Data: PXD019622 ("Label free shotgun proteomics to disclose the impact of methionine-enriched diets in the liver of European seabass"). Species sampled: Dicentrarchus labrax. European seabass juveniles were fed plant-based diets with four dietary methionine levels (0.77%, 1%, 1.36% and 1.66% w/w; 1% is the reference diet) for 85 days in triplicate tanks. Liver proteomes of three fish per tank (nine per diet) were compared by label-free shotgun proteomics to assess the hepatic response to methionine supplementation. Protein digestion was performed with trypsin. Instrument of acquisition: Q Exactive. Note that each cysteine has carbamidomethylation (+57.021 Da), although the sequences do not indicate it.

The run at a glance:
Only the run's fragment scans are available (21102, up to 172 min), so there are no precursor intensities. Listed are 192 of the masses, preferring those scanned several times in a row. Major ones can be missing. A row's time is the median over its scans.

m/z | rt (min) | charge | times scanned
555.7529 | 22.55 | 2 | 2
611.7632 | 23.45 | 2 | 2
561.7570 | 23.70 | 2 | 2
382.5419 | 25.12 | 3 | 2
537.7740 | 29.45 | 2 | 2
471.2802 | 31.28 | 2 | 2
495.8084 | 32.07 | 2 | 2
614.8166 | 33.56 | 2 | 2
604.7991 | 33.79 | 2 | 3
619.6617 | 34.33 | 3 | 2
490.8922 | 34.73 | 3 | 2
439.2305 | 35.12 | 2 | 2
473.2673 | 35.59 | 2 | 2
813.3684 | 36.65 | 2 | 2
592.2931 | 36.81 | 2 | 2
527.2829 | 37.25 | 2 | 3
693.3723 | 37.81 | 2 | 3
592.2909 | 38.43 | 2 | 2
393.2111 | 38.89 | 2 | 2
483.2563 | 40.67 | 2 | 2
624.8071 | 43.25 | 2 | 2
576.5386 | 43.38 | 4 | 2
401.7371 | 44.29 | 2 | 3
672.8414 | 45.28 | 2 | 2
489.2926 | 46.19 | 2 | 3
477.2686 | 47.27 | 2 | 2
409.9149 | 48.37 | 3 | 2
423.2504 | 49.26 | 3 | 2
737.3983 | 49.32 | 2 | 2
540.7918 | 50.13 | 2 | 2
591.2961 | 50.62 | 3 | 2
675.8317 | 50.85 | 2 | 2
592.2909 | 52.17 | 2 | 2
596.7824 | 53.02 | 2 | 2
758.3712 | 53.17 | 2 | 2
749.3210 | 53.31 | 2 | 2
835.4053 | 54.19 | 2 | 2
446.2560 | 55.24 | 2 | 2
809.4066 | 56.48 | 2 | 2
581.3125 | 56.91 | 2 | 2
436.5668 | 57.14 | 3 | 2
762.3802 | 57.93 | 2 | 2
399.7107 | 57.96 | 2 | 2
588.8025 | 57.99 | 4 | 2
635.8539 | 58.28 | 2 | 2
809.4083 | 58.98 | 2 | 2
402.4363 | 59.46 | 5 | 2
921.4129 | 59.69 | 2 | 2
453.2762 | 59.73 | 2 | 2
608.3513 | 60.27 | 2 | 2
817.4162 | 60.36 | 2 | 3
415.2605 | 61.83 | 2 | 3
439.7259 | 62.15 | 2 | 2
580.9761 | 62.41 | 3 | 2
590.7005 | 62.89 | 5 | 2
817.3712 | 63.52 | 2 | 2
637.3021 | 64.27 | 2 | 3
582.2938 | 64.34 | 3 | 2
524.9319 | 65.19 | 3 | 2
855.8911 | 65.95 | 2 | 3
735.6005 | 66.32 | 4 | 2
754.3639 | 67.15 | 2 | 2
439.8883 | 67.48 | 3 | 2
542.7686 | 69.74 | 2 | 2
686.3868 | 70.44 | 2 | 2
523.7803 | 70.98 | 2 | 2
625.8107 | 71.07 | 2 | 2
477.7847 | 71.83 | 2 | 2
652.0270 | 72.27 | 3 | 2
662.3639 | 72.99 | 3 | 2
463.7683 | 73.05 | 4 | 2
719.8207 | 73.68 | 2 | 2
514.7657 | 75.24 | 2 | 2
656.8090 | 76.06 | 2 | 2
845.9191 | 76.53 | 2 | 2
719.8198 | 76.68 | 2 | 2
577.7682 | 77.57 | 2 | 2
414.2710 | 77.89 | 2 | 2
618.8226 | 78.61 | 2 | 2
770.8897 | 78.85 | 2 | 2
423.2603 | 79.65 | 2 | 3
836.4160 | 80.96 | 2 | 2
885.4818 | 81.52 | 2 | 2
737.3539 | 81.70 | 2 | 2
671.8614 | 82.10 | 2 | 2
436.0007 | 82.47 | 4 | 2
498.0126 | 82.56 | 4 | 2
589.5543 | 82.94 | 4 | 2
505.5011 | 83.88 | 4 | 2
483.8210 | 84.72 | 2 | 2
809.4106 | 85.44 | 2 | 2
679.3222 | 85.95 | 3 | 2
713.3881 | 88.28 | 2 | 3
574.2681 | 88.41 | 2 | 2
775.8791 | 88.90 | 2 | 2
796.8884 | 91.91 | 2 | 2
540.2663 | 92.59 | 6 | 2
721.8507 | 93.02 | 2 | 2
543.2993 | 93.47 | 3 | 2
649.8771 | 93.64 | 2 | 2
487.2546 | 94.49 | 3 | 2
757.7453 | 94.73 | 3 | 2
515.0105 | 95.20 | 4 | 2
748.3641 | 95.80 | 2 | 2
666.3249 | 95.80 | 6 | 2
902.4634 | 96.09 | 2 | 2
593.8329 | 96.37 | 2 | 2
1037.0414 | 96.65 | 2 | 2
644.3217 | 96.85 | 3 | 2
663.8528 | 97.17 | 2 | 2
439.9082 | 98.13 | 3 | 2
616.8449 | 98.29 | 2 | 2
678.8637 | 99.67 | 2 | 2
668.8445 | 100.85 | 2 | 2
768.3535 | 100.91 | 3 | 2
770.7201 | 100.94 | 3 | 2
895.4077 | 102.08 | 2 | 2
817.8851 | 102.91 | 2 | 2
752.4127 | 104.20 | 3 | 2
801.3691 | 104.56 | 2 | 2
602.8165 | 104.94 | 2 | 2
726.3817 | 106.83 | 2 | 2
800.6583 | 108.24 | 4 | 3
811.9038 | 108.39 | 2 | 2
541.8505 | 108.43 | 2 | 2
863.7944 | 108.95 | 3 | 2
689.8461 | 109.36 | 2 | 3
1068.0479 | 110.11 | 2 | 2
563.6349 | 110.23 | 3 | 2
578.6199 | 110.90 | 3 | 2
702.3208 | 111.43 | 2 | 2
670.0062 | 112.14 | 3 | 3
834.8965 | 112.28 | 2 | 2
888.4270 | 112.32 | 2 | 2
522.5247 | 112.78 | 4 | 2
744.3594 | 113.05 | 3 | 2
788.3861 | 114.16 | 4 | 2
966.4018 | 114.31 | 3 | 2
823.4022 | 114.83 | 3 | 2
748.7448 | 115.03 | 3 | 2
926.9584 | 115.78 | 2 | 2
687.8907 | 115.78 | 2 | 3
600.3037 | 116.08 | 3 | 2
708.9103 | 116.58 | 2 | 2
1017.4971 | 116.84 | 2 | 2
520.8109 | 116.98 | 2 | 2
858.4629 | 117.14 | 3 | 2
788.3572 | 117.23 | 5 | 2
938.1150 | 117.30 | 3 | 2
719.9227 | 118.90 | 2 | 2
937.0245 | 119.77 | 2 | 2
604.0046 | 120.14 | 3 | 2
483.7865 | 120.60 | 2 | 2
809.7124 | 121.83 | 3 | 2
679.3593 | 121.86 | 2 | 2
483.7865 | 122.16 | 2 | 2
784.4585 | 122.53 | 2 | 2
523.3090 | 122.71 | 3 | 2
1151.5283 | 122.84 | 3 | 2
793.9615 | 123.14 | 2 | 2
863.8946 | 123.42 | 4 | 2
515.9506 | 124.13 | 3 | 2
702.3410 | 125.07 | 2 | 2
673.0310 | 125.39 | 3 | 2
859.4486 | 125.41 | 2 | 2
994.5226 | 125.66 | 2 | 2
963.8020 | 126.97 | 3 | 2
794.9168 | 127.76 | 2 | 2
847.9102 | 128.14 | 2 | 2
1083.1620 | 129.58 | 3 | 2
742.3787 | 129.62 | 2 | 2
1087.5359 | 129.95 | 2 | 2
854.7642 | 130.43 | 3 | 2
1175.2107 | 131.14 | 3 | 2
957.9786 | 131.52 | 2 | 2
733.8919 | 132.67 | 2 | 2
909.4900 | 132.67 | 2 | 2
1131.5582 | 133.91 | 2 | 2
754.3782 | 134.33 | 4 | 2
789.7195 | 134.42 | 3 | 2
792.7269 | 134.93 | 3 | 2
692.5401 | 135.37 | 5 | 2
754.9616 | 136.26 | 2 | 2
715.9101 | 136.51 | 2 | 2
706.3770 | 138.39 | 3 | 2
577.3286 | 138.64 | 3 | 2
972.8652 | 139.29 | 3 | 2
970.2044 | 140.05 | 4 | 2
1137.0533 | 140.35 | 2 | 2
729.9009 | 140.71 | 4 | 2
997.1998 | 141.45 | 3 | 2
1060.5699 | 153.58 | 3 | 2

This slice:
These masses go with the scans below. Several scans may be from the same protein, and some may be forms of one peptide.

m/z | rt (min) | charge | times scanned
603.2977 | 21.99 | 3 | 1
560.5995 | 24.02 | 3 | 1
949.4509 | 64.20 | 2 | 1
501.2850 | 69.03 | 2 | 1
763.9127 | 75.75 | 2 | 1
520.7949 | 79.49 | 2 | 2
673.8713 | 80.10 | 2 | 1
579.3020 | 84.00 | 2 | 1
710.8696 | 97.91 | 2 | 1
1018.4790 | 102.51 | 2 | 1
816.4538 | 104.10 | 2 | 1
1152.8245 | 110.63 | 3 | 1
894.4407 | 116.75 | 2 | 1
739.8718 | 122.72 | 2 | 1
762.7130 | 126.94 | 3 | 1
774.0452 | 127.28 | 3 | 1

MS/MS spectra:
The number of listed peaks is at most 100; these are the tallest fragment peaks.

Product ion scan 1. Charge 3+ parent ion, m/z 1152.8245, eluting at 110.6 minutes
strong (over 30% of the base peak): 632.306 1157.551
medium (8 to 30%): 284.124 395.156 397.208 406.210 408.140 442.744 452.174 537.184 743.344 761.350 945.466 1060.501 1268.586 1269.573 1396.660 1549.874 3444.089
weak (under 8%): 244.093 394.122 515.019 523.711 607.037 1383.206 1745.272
Best hit: YDEEGGGEEDQDYDLSQLQQPDALEPECVK [highly likely]
Peak assignments: {"406.210": "y3", "632.306": "y5", "761.350": "y6", "945.466": "y8", "1060.501": "y9", "1157.551": "y10", "408.140": "b3", "537.184": "b4", "743.344": "y6-H2O", "1268.586": "y11-NH3", "244.093": "int(DQ)", "284.124": "int(PDA)", "394.122": "int(DYD)", "397.208": "int(PDAL)"}

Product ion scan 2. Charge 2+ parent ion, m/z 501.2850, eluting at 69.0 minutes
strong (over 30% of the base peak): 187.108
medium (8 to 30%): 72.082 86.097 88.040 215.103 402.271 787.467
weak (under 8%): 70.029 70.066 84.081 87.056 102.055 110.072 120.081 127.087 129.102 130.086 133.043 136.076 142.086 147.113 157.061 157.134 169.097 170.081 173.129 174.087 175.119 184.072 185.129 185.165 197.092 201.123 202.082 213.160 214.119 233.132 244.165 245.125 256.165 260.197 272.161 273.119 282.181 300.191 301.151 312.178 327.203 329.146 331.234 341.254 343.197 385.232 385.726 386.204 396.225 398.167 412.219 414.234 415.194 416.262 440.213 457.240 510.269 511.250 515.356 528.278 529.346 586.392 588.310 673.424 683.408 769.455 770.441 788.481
Best hit: DVNSAIAAIK [almost certain]
Peak assignments: {"147.113": "y1", "260.197": "y2", "331.234": "y3", "402.271": "y4", "515.356": "y5", "586.392": "y6", "673.424": "y7", "787.467": "y8", "215.103": "b2", "329.146": "b3", "129.102": "y1-H2O", "130.086": "y1-NH3", "769.455": "y8-H2O", "770.441": "y8-NH3", "385.232": "y8-H2O²⁺", "385.726": "y8-NH3²⁺", "197.092": "b2-H2O", "398.167": "b4-H2O", "88.040": "a1", "187.108": "a2", "301.151": "a3", "157.134": "int(AI-CO)", "174.087": "int(NS-CO)", "184.072": "int(NS-H2O)", "185.129": "int(AI)", "202.082": "int(NS)", "214.119": "int(VN)", "256.165": "int(AIA)", "272.161": "int(SAI)", "273.119": "int(NSA)", "327.203": "int(AIAA)", "343.197": "int(SAIA)", "386.204": "int(NSAI)", "72.082": "Imm-V", "84.081": "Imm-K-NH3", "86.097": "Imm-L/I", "87.056": "Imm-N"}

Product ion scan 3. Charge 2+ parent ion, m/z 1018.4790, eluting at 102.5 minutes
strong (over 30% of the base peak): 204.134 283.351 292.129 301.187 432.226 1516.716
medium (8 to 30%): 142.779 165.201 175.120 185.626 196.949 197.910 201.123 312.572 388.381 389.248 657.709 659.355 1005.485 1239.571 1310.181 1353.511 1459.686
Best hit: EVYQGPELDCSVGGLMPGK [highly likely]
Peak assignments: {"204.134": "y2", "301.187": "y3", "432.226": "y4", "659.355": "y7", "1005.485": "y10", "1459.686": "y14", "1516.716": "y15", "201.123": "a2", "292.129": "int(YQ)"}

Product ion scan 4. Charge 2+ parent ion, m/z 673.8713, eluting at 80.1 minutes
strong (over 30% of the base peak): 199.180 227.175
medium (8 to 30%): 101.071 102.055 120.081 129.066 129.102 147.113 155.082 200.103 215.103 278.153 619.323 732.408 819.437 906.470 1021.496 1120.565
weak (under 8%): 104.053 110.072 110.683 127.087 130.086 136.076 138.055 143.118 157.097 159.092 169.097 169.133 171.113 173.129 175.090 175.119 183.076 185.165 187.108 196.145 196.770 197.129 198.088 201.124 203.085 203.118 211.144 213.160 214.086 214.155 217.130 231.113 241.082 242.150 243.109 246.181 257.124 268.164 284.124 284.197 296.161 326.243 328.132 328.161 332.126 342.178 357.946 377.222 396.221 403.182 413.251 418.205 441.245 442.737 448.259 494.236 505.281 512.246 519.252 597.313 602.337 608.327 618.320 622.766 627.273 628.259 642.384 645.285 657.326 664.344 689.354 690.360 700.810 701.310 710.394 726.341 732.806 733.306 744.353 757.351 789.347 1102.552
Best hit: LIVDSSLNGAVMK [almost certain]
Peak assignments: {"147.113": "y1", "278.153": "y2", "377.222": "y3", "448.259": "y4", "505.281": "y5", "619.323": "y6", "732.408": "y7", "819.437": "y8", "906.470": "y9", "1021.496": "y10", "1120.565": "y11", "227.175": "b2", "326.243": "b3", "129.102": "y1-H2O", "130.086": "y1-NH3", "1102.552": "y11-H2O", "608.327": "y12-H2O²⁺", "199.180": "a2", "101.071": "int(GA-CO)", "129.066": "int(GA)", "143.118": "int(AV-CO)", "171.113": "int(AV)", "173.129": "int(SL-CO)", "185.165": "int(IV-CO)", "187.108": "int(VD-CO)", "201.124": "int(SL)", "213.160": "int(IV)", "215.103": "int(VD)", "243.109": "int(NGA)", "342.178": "int(NGAV)", "403.182": "int(DSSL)", "104.053": "Imm-M"}

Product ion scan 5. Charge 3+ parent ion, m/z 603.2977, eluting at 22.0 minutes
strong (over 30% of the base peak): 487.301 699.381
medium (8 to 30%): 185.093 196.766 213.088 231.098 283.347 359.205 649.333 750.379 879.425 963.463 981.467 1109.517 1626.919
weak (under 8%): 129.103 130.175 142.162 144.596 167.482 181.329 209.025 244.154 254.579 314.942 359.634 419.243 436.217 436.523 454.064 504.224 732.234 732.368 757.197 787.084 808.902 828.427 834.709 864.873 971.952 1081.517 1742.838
Best hit: RYVTETETEPDPSRK [almost certain]
Peak assignments: {"487.301": "y4", "244.154": "y4²⁺", "699.381": "y6", "828.427": "y7", "419.243": "b3", "649.333": "b5", "750.379": "b6", "879.425": "b7", "1109.517": "b9", "129.103": "y1-H2O", "732.368": "b6-H2O", "1081.517": "a9", "185.093": "int(PS)", "213.088": "int(PD)", "231.098": "int(TE)"}

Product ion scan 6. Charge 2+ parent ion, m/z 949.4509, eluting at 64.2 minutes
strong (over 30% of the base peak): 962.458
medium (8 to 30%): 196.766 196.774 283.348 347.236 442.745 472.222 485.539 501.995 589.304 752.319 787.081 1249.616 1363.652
Best hit: GGGLSYNSTVPLTQCSEK [about even]
Peak assignments: {"752.319": "y6", "962.458": "y8", "1249.616": "y11", "1363.652": "y12"}

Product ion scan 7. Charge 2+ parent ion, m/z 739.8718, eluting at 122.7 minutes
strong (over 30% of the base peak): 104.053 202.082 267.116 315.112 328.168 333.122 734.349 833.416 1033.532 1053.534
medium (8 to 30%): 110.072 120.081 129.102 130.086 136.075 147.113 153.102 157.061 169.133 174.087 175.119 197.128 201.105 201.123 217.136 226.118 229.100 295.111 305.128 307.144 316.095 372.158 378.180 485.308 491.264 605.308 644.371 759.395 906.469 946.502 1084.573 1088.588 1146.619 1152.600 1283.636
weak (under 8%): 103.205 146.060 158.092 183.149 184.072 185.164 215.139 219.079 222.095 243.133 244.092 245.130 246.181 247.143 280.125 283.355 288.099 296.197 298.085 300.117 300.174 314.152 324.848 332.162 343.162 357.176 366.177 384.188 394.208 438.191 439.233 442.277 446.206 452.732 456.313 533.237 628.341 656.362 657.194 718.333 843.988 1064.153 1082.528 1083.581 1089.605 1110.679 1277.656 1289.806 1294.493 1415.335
Best hit: NSMISLVENLACK [almost certain]
Peak assignments: {"147.113": "y1", "307.144": "y2", "378.180": "y3", "491.264": "y4", "605.308": "y5", "734.349": "y6", "833.416": "y7", "946.502": "y8", "1033.532": "y9", "1146.619": "y10", "1277.656": "y11", "202.082": "b2", "333.122": "b3", "446.206": "b4", "533.237": "b5", "129.102": "y1-H2O", "130.086": "y1-NH3", "184.072": "b2-H2O", "315.112": "b3-H2O", "316.095": "b3-NH3", "174.087": "a2", "305.128": "a3", "201.123": "int(IS)", "217.136": "int(MI-CO)", "219.079": "int(SM)", "244.092": "int(EN)", "245.130": "int(MI)", "314.152": "int(SMI-H2O)", "332.162": "int(SMI)", "343.162": "int(VEN)", "357.176": "int(ENL)", "104.053": "Imm-M"}

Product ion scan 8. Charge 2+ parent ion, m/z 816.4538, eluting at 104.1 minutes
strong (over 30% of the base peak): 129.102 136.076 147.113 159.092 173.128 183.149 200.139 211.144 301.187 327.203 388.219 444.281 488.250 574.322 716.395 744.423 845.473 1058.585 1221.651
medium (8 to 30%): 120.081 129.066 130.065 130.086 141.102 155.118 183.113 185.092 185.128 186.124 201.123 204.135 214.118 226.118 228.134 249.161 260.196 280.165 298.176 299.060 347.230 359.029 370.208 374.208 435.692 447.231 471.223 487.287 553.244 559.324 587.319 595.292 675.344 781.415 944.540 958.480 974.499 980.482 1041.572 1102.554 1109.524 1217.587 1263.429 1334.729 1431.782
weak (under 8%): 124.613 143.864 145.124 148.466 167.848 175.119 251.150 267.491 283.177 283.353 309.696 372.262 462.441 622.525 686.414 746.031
Best hit: SIPLYNVTGLSVSPGK [almost certain]
Peak assignments: {"147.113": "y1", "204.135": "y2", "301.187": "y3", "388.219": "y4", "487.287": "y5", "744.423": "y8", "845.473": "y9", "944.540": "y10", "1221.651": "y12", "1334.729": "y13", "1431.782": "y14", "716.395": "y14²⁺", "201.123": "b2", "298.176": "b3", "574.322": "b5", "1058.585": "b10", "129.102": "y1-H2O", "130.086": "y1-NH3", "186.124": "y2-H2O", "283.177": "y3-H2O", "370.208": "y4-H2O", "183.113": "b2-H2O", "280.165": "b3-H2O", "173.128": "a2", "183.149": "int(IP-CO)", "185.092": "int(SP)", "211.144": "int(IP)", "214.118": "int(NV)", "374.208": "int(PLY)", "488.250": "int(PLYN)", "587.319": "int(PLYNV)", "136.076": "Imm-Y"}
Likely interfering peptide: EDYIEFASLDGTNR, 2+, precursor 815.37. Ions: y1 175.119, y4 447.231, y6 675.344, y9 980.482, y10 1109.524

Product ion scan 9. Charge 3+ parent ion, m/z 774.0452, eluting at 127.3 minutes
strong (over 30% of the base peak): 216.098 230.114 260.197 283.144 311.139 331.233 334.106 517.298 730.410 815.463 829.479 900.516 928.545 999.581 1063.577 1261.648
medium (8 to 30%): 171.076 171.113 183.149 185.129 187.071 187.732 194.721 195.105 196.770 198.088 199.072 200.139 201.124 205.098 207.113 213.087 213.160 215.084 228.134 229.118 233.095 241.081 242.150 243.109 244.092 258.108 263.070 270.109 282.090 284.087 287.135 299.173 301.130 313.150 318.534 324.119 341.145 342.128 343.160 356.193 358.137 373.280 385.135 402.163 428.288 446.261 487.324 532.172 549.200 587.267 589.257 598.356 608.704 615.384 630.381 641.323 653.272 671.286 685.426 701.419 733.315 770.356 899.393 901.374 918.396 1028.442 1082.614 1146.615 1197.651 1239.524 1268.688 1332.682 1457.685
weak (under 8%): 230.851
Best hit: YFMTQVEETQYAVDQNLLK [almost certain]
Peak assignments: {"260.197": "y2", "373.280": "y3", "487.324": "y4", "615.384": "y5", "730.410": "y6", "829.479": "y7", "900.516": "y8", "1063.577": "y9", "311.139": "b2", "671.286": "b5", "770.356": "b6", "899.393": "b7", "1028.442": "b8", "598.356": "y5-NH3", "653.272": "b5-H2O", "283.144": "a2", "343.160": "int(VDQ)", "356.193": "int(QNL)", "358.137": "int(DQN)"}
Likely interfering peptide: TNADM[Oxidation]ALNALADALK, 2+, precursor 774.39. Ions: b2 216.098, b3 287.135, y3 331.233, b4 402.163, y4 446.261, y5 517.298, b5 549.200, y6 630.381, y7 701.419, b7 733.315, y8 815.463, b9 918.396, y9 928.545, y10 999.581, y11 1146.615, y12 1261.648, y13 1332.682

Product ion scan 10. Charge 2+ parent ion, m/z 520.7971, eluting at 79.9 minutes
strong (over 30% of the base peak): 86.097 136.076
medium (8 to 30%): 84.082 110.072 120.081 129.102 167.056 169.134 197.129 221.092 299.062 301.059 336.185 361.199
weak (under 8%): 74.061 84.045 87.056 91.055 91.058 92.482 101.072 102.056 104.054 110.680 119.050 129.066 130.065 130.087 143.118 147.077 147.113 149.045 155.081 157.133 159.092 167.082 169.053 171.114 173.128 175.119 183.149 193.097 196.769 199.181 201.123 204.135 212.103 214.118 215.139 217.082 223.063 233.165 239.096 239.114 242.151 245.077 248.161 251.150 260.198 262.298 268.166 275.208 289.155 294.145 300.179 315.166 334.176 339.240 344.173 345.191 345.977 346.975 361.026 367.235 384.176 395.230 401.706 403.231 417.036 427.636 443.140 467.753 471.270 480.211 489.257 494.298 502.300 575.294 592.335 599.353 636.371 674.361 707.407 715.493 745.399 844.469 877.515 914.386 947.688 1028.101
Best hit: VPVAVVDWR [almost certain]
Peak assignments: {"175.119": "y1", "361.199": "y2", "575.294": "y4", "674.361": "y5", "745.399": "y6", "844.469": "y7", "197.129": "b2", "367.235": "b4", "344.173": "y2-NH3", "169.134": "a2", "339.240": "a4", "159.092": "Imm-W"}

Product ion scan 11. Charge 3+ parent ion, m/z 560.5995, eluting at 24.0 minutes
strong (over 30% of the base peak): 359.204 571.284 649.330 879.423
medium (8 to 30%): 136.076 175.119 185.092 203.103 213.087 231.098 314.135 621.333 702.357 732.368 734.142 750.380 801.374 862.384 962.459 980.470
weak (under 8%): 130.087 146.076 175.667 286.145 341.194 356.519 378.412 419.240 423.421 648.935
Compared with scan 5, the neutral mass is about 128.09 Da lighter. Shared peaks include that scan's b3, b5, b6 and b7. Moved by the same mass: that scan's y4 to 359.204 (y3 here), y6 to 571.284 (y5 here).
Best hit: RYVTETETEPDPSR [almost certain]
Peak assignments: {"175.119": "y1", "359.204": "y3", "571.284": "y5", "286.145": "y5²⁺", "801.374": "y7", "419.240": "b3", "649.330": "b5", "750.380": "b6", "879.423": "b7", "980.470": "b8", "341.194": "y3-H2O", "732.368": "b6-H2O", "962.459": "b8-H2O", "621.333": "a5", "185.092": "int(PS)", "203.103": "int(TE-CO)", "213.087": "int(PD)", "231.098": "int(TE)", "136.076": "Imm-Y"}

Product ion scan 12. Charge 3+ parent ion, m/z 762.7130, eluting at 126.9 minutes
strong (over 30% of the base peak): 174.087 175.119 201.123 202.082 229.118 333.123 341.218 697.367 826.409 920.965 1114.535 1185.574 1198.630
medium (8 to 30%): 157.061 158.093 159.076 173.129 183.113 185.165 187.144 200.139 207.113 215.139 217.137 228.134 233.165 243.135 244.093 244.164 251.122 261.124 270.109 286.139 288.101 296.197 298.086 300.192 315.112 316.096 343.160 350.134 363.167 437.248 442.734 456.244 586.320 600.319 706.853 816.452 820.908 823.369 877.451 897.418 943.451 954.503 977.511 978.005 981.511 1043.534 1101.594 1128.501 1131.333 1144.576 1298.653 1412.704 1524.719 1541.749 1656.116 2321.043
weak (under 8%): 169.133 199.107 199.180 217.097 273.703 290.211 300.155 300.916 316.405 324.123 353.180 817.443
Relative to scan 7, the neutral mass is about 807.39 Da heavier. Shared peaks include that scan's b2 and b3. Shifted by that mass: that scan's y1 to 954.503 (y7 here), y2 to 1114.535 (y8 here), y3 to 1185.574 (y9 here), y4 to 1298.653 (y10 here), y5 to 1412.704 (y11 here).
Best hit: NSMISLVENLACKEPYYVR [almost certain]
Peak assignments: {"175.119": "y1", "437.248": "y3", "600.319": "y4", "697.367": "y5", "826.409": "y6", "954.503": "y7", "1114.535": "y8", "1185.574": "y9", "1298.653": "y10", "1412.704": "y11", "706.853": "y11²⁺", "1541.749": "y12", "820.908": "y13²⁺", "877.451": "y14²⁺", "920.965": "y15²⁺", "977.511": "y16²⁺", "202.082": "b2", "333.123": "b3", "158.093": "y1-NH3", "1524.719": "y12-NH3", "315.112": "b3-H2O", "316.096": "b3-NH3", "174.087": "a2", "173.129": "int(IS-CO)", "183.113": "int(IS-H2O)", "200.139": "int(NL-CO)", "201.123": "int(IS)", "228.134": "int(NL)", "229.118": "int(VE)", "244.093": "int(EN)", "261.124": "int(PY)", "300.192": "int(SLV)", "343.160": "int(VEN)", "456.244": "int(LVEN)", "978.005": "y16²⁺+i"}

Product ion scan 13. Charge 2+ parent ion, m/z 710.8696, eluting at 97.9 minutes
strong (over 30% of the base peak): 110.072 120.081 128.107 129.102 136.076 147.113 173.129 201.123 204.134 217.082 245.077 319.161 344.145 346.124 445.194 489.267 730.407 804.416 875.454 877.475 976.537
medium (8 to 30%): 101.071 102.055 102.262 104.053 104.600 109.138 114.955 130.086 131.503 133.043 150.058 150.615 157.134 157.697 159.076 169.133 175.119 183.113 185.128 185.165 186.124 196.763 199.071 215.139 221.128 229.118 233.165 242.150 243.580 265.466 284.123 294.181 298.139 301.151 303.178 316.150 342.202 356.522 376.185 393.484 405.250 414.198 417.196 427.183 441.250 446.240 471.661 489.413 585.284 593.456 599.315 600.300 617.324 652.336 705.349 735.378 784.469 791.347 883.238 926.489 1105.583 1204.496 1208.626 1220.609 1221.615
Best hit: VTDEVFLQGLN[Deamidated]GK [almost certain]
Peak assignments: {"147.113": "y1", "204.134": "y2", "319.161": "y3", "489.267": "y5", "617.324": "y6", "730.407": "y7", "877.475": "y8", "976.537": "y9", "1105.583": "y10", "1220.609": "y11", "201.123": "b2", "316.150": "b3", "445.194": "b4", "804.416": "b7", "129.102": "y1-H2O", "130.086": "y1-NH3", "186.124": "y2-H2O", "301.151": "y3-H2O", "600.300": "y6-NH3", "652.336": "y12-H2O²⁺", "183.113": "b2-H2O", "298.139": "b3-H2O", "427.183": "b4-H2O", "173.129": "a2", "417.196": "a4", "199.071": "int(TD-H2O)", "217.082": "int(TD)", "229.118": "int(EV)", "242.150": "int(LQ)", "245.077": "int(DE)", "344.145": "int(DEV)", "346.124": "int(TDE)", "376.185": "int(EVF)", "414.198": "int(QGLN[Deamidated])", "446.240": "int(FLQG)", "101.071": "Imm-Q", "102.055": "Imm-E", "120.081": "Imm-F", "1221.615": "y11+i"}

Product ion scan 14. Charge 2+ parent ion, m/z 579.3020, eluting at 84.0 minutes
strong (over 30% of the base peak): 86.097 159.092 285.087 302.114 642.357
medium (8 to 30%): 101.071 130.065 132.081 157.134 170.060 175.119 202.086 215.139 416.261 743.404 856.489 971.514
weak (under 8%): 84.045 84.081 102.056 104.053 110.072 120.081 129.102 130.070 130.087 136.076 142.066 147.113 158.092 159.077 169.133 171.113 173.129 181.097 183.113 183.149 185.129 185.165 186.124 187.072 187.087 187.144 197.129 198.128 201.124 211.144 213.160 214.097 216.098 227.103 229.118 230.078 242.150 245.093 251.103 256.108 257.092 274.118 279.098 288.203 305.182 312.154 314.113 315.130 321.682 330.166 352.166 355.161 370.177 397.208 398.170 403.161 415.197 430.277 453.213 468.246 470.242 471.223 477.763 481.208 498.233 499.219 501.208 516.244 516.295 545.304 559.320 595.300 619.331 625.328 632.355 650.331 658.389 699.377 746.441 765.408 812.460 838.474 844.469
Best hit: WDLTPEQIR [almost certain]
Peak assignments: {"175.119": "y1", "288.203": "y2", "416.261": "y3", "545.304": "y4", "642.357": "y5", "321.682": "y5²⁺", "743.404": "y6", "856.489": "y7", "971.514": "y8", "302.114": "b2", "415.197": "b3", "516.244": "b4", "158.092": "y1-NH3", "625.328": "y5-NH3", "838.474": "y7-H2O", "498.233": "b4-H2O", "274.118": "a2", "187.144": "int(LT-CO)", "197.129": "int(LT-H2O)", "201.124": "int(DL-CO)", "215.139": "int(LT)", "227.103": "int(PE)", "229.118": "int(DL)", "242.150": "int(QI)", "312.154": "int(DLT-H2O)", "330.166": "int(DLT)", "355.161": "int(PEQ)", "468.246": "int(PEQI)", "84.045": "Imm-E-H2O", "86.097": "Imm-L/I", "101.071": "Imm-Q", "102.056": "Imm-E", "159.092": "Imm-W"}

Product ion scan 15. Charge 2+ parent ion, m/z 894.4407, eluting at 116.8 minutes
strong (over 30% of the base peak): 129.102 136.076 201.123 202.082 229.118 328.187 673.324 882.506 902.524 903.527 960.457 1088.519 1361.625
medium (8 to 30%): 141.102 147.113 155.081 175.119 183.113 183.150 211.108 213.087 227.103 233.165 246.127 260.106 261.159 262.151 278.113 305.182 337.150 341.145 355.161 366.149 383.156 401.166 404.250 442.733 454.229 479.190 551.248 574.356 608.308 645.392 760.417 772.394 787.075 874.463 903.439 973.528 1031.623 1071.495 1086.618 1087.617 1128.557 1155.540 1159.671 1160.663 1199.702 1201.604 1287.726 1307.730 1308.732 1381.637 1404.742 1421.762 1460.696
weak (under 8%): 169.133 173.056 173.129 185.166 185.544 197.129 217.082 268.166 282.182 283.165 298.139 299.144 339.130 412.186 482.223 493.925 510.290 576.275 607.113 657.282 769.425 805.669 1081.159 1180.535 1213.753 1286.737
Best hit: DLVVCLQGMVPANESR [almost certain]
Peak assignments: {"175.119": "y1", "262.151": "y2", "576.275": "y5", "673.324": "y6", "772.394": "y7", "903.439": "y8", "960.457": "y9", "1088.519": "y10", "1201.604": "y11", "1361.625": "y12", "1460.696": "y13", "229.118": "b2", "328.187": "b3", "1071.495": "y10-NH3", "211.108": "b2-H2O", "201.123": "a2", "268.166": "int(VPA)"}

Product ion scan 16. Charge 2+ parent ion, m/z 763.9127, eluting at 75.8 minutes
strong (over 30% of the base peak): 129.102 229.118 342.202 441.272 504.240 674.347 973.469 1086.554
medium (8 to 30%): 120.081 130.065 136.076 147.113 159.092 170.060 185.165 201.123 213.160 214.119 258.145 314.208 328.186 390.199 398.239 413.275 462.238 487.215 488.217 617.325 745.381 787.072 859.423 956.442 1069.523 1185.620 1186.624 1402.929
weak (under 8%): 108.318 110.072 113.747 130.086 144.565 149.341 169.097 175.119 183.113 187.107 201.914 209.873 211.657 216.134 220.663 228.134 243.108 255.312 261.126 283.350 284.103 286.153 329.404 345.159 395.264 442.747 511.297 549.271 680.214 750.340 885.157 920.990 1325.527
Best hit: LDIVINNAGINNEK [almost certain]
Peak assignments: {"147.113": "y1", "390.199": "y3", "504.240": "y4", "617.325": "y5", "674.347": "y6", "745.381": "y7", "859.423": "y8", "973.469": "y9", "1086.554": "y10", "1185.620": "y11", "229.118": "b2", "342.202": "b3", "441.272": "b4", "129.102": "y1-H2O", "130.086": "y1-NH3", "258.145": "y2-H2O", "487.215": "y4-NH3", "956.442": "y9-NH3", "1069.523": "y10-NH3", "201.123": "a2", "314.208": "a3", "413.275": "a4", "185.165": "int(IV-CO)", "213.160": "int(IV)", "228.134": "int(IN)", "243.108": "int(NAG)", "328.186": "int(DIV)", "1186.624": "y11+i"}

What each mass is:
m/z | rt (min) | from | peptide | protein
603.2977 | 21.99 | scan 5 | RYVTETETEPDPSRK | ndufb7
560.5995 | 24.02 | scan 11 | RYVTETETEPDPSR | ndufb7
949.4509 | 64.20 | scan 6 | GGGLSYNSTVPLTQCSEK (uncertain) | drg2, if the peptide is right
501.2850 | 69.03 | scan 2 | DVNSAIAAIK | Tubulin alpha chain (A0A8P4KJH2)
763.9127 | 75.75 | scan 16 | LDIVINNAGINNEK | hpgd
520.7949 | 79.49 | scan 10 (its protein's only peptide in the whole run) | VPVAVVDWR | Perforin-1 (A0A8P4GKK8) (rests on one peptide)
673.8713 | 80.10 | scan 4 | LIVDSSLNGAVMK | hpgd
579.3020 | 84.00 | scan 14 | WDLTPEQIR | thop1
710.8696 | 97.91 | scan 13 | VTDEVFLQGLN[Deamidated]GK | Unconventional myosin-Id (A0A8C4ICI5)
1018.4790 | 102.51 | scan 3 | EVYQGPELDCSVGGLMPGK | Fibronectin type-III domain-containing protein 3A (A0A8C4INW9)
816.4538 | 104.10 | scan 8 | SIPLYNVTGLSVSPGK | Unconventional myosin-Id (A0A8C4ICI5)
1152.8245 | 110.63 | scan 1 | YDEEGGGEEDQDYDLSQLQQPDALEPECVK | Cadherin 2, type 1, N-cadherin (neuronal) (A0A8C4F3W2)
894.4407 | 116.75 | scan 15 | DLVVCLQGMVPANESR | Unconventional myosin-Id (A0A8C4ICI5)
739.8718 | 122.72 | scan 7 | NSMISLVENLACK | Unconventional myosin-Id (A0A8C4ICI5)
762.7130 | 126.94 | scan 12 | NSMISLVENLACKEPYYVR | Unconventional myosin-Id (A0A8C4ICI5)
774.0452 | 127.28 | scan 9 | YFMTQVEETQYAVDQNLLK | thop1

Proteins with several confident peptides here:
- Scans 4 and 16: 2 peptides of 15-hydroxyprostaglandin dehydrogenase [NAD(+)] (hpgd, A0A8P4K058). These scans cover residues 85-98 and 232-244 of its 261 residues.
- Scans 5 and 11: 2 peptides of NADH dehydrogenase [ubiquinone] 1 beta subcomplex subunit 7 (ndufb7, A0A8C4HX41). These scans cover residues 8-22 of its 122 residues.
- Scans 7, 8, 12, 13 and 15: 5 peptides of Unconventional myosin-Id (A0A8C4ICI5). These scans cover residues 466-478, 570-588, 896-911 and 924-939 of its 979 residues.
- Scans 9 and 14: 2 peptides of Thimet oligopeptidase (thop1, A0A8C4EC02). These scans cover residues 59-67 and 371-389 of its 721 residues.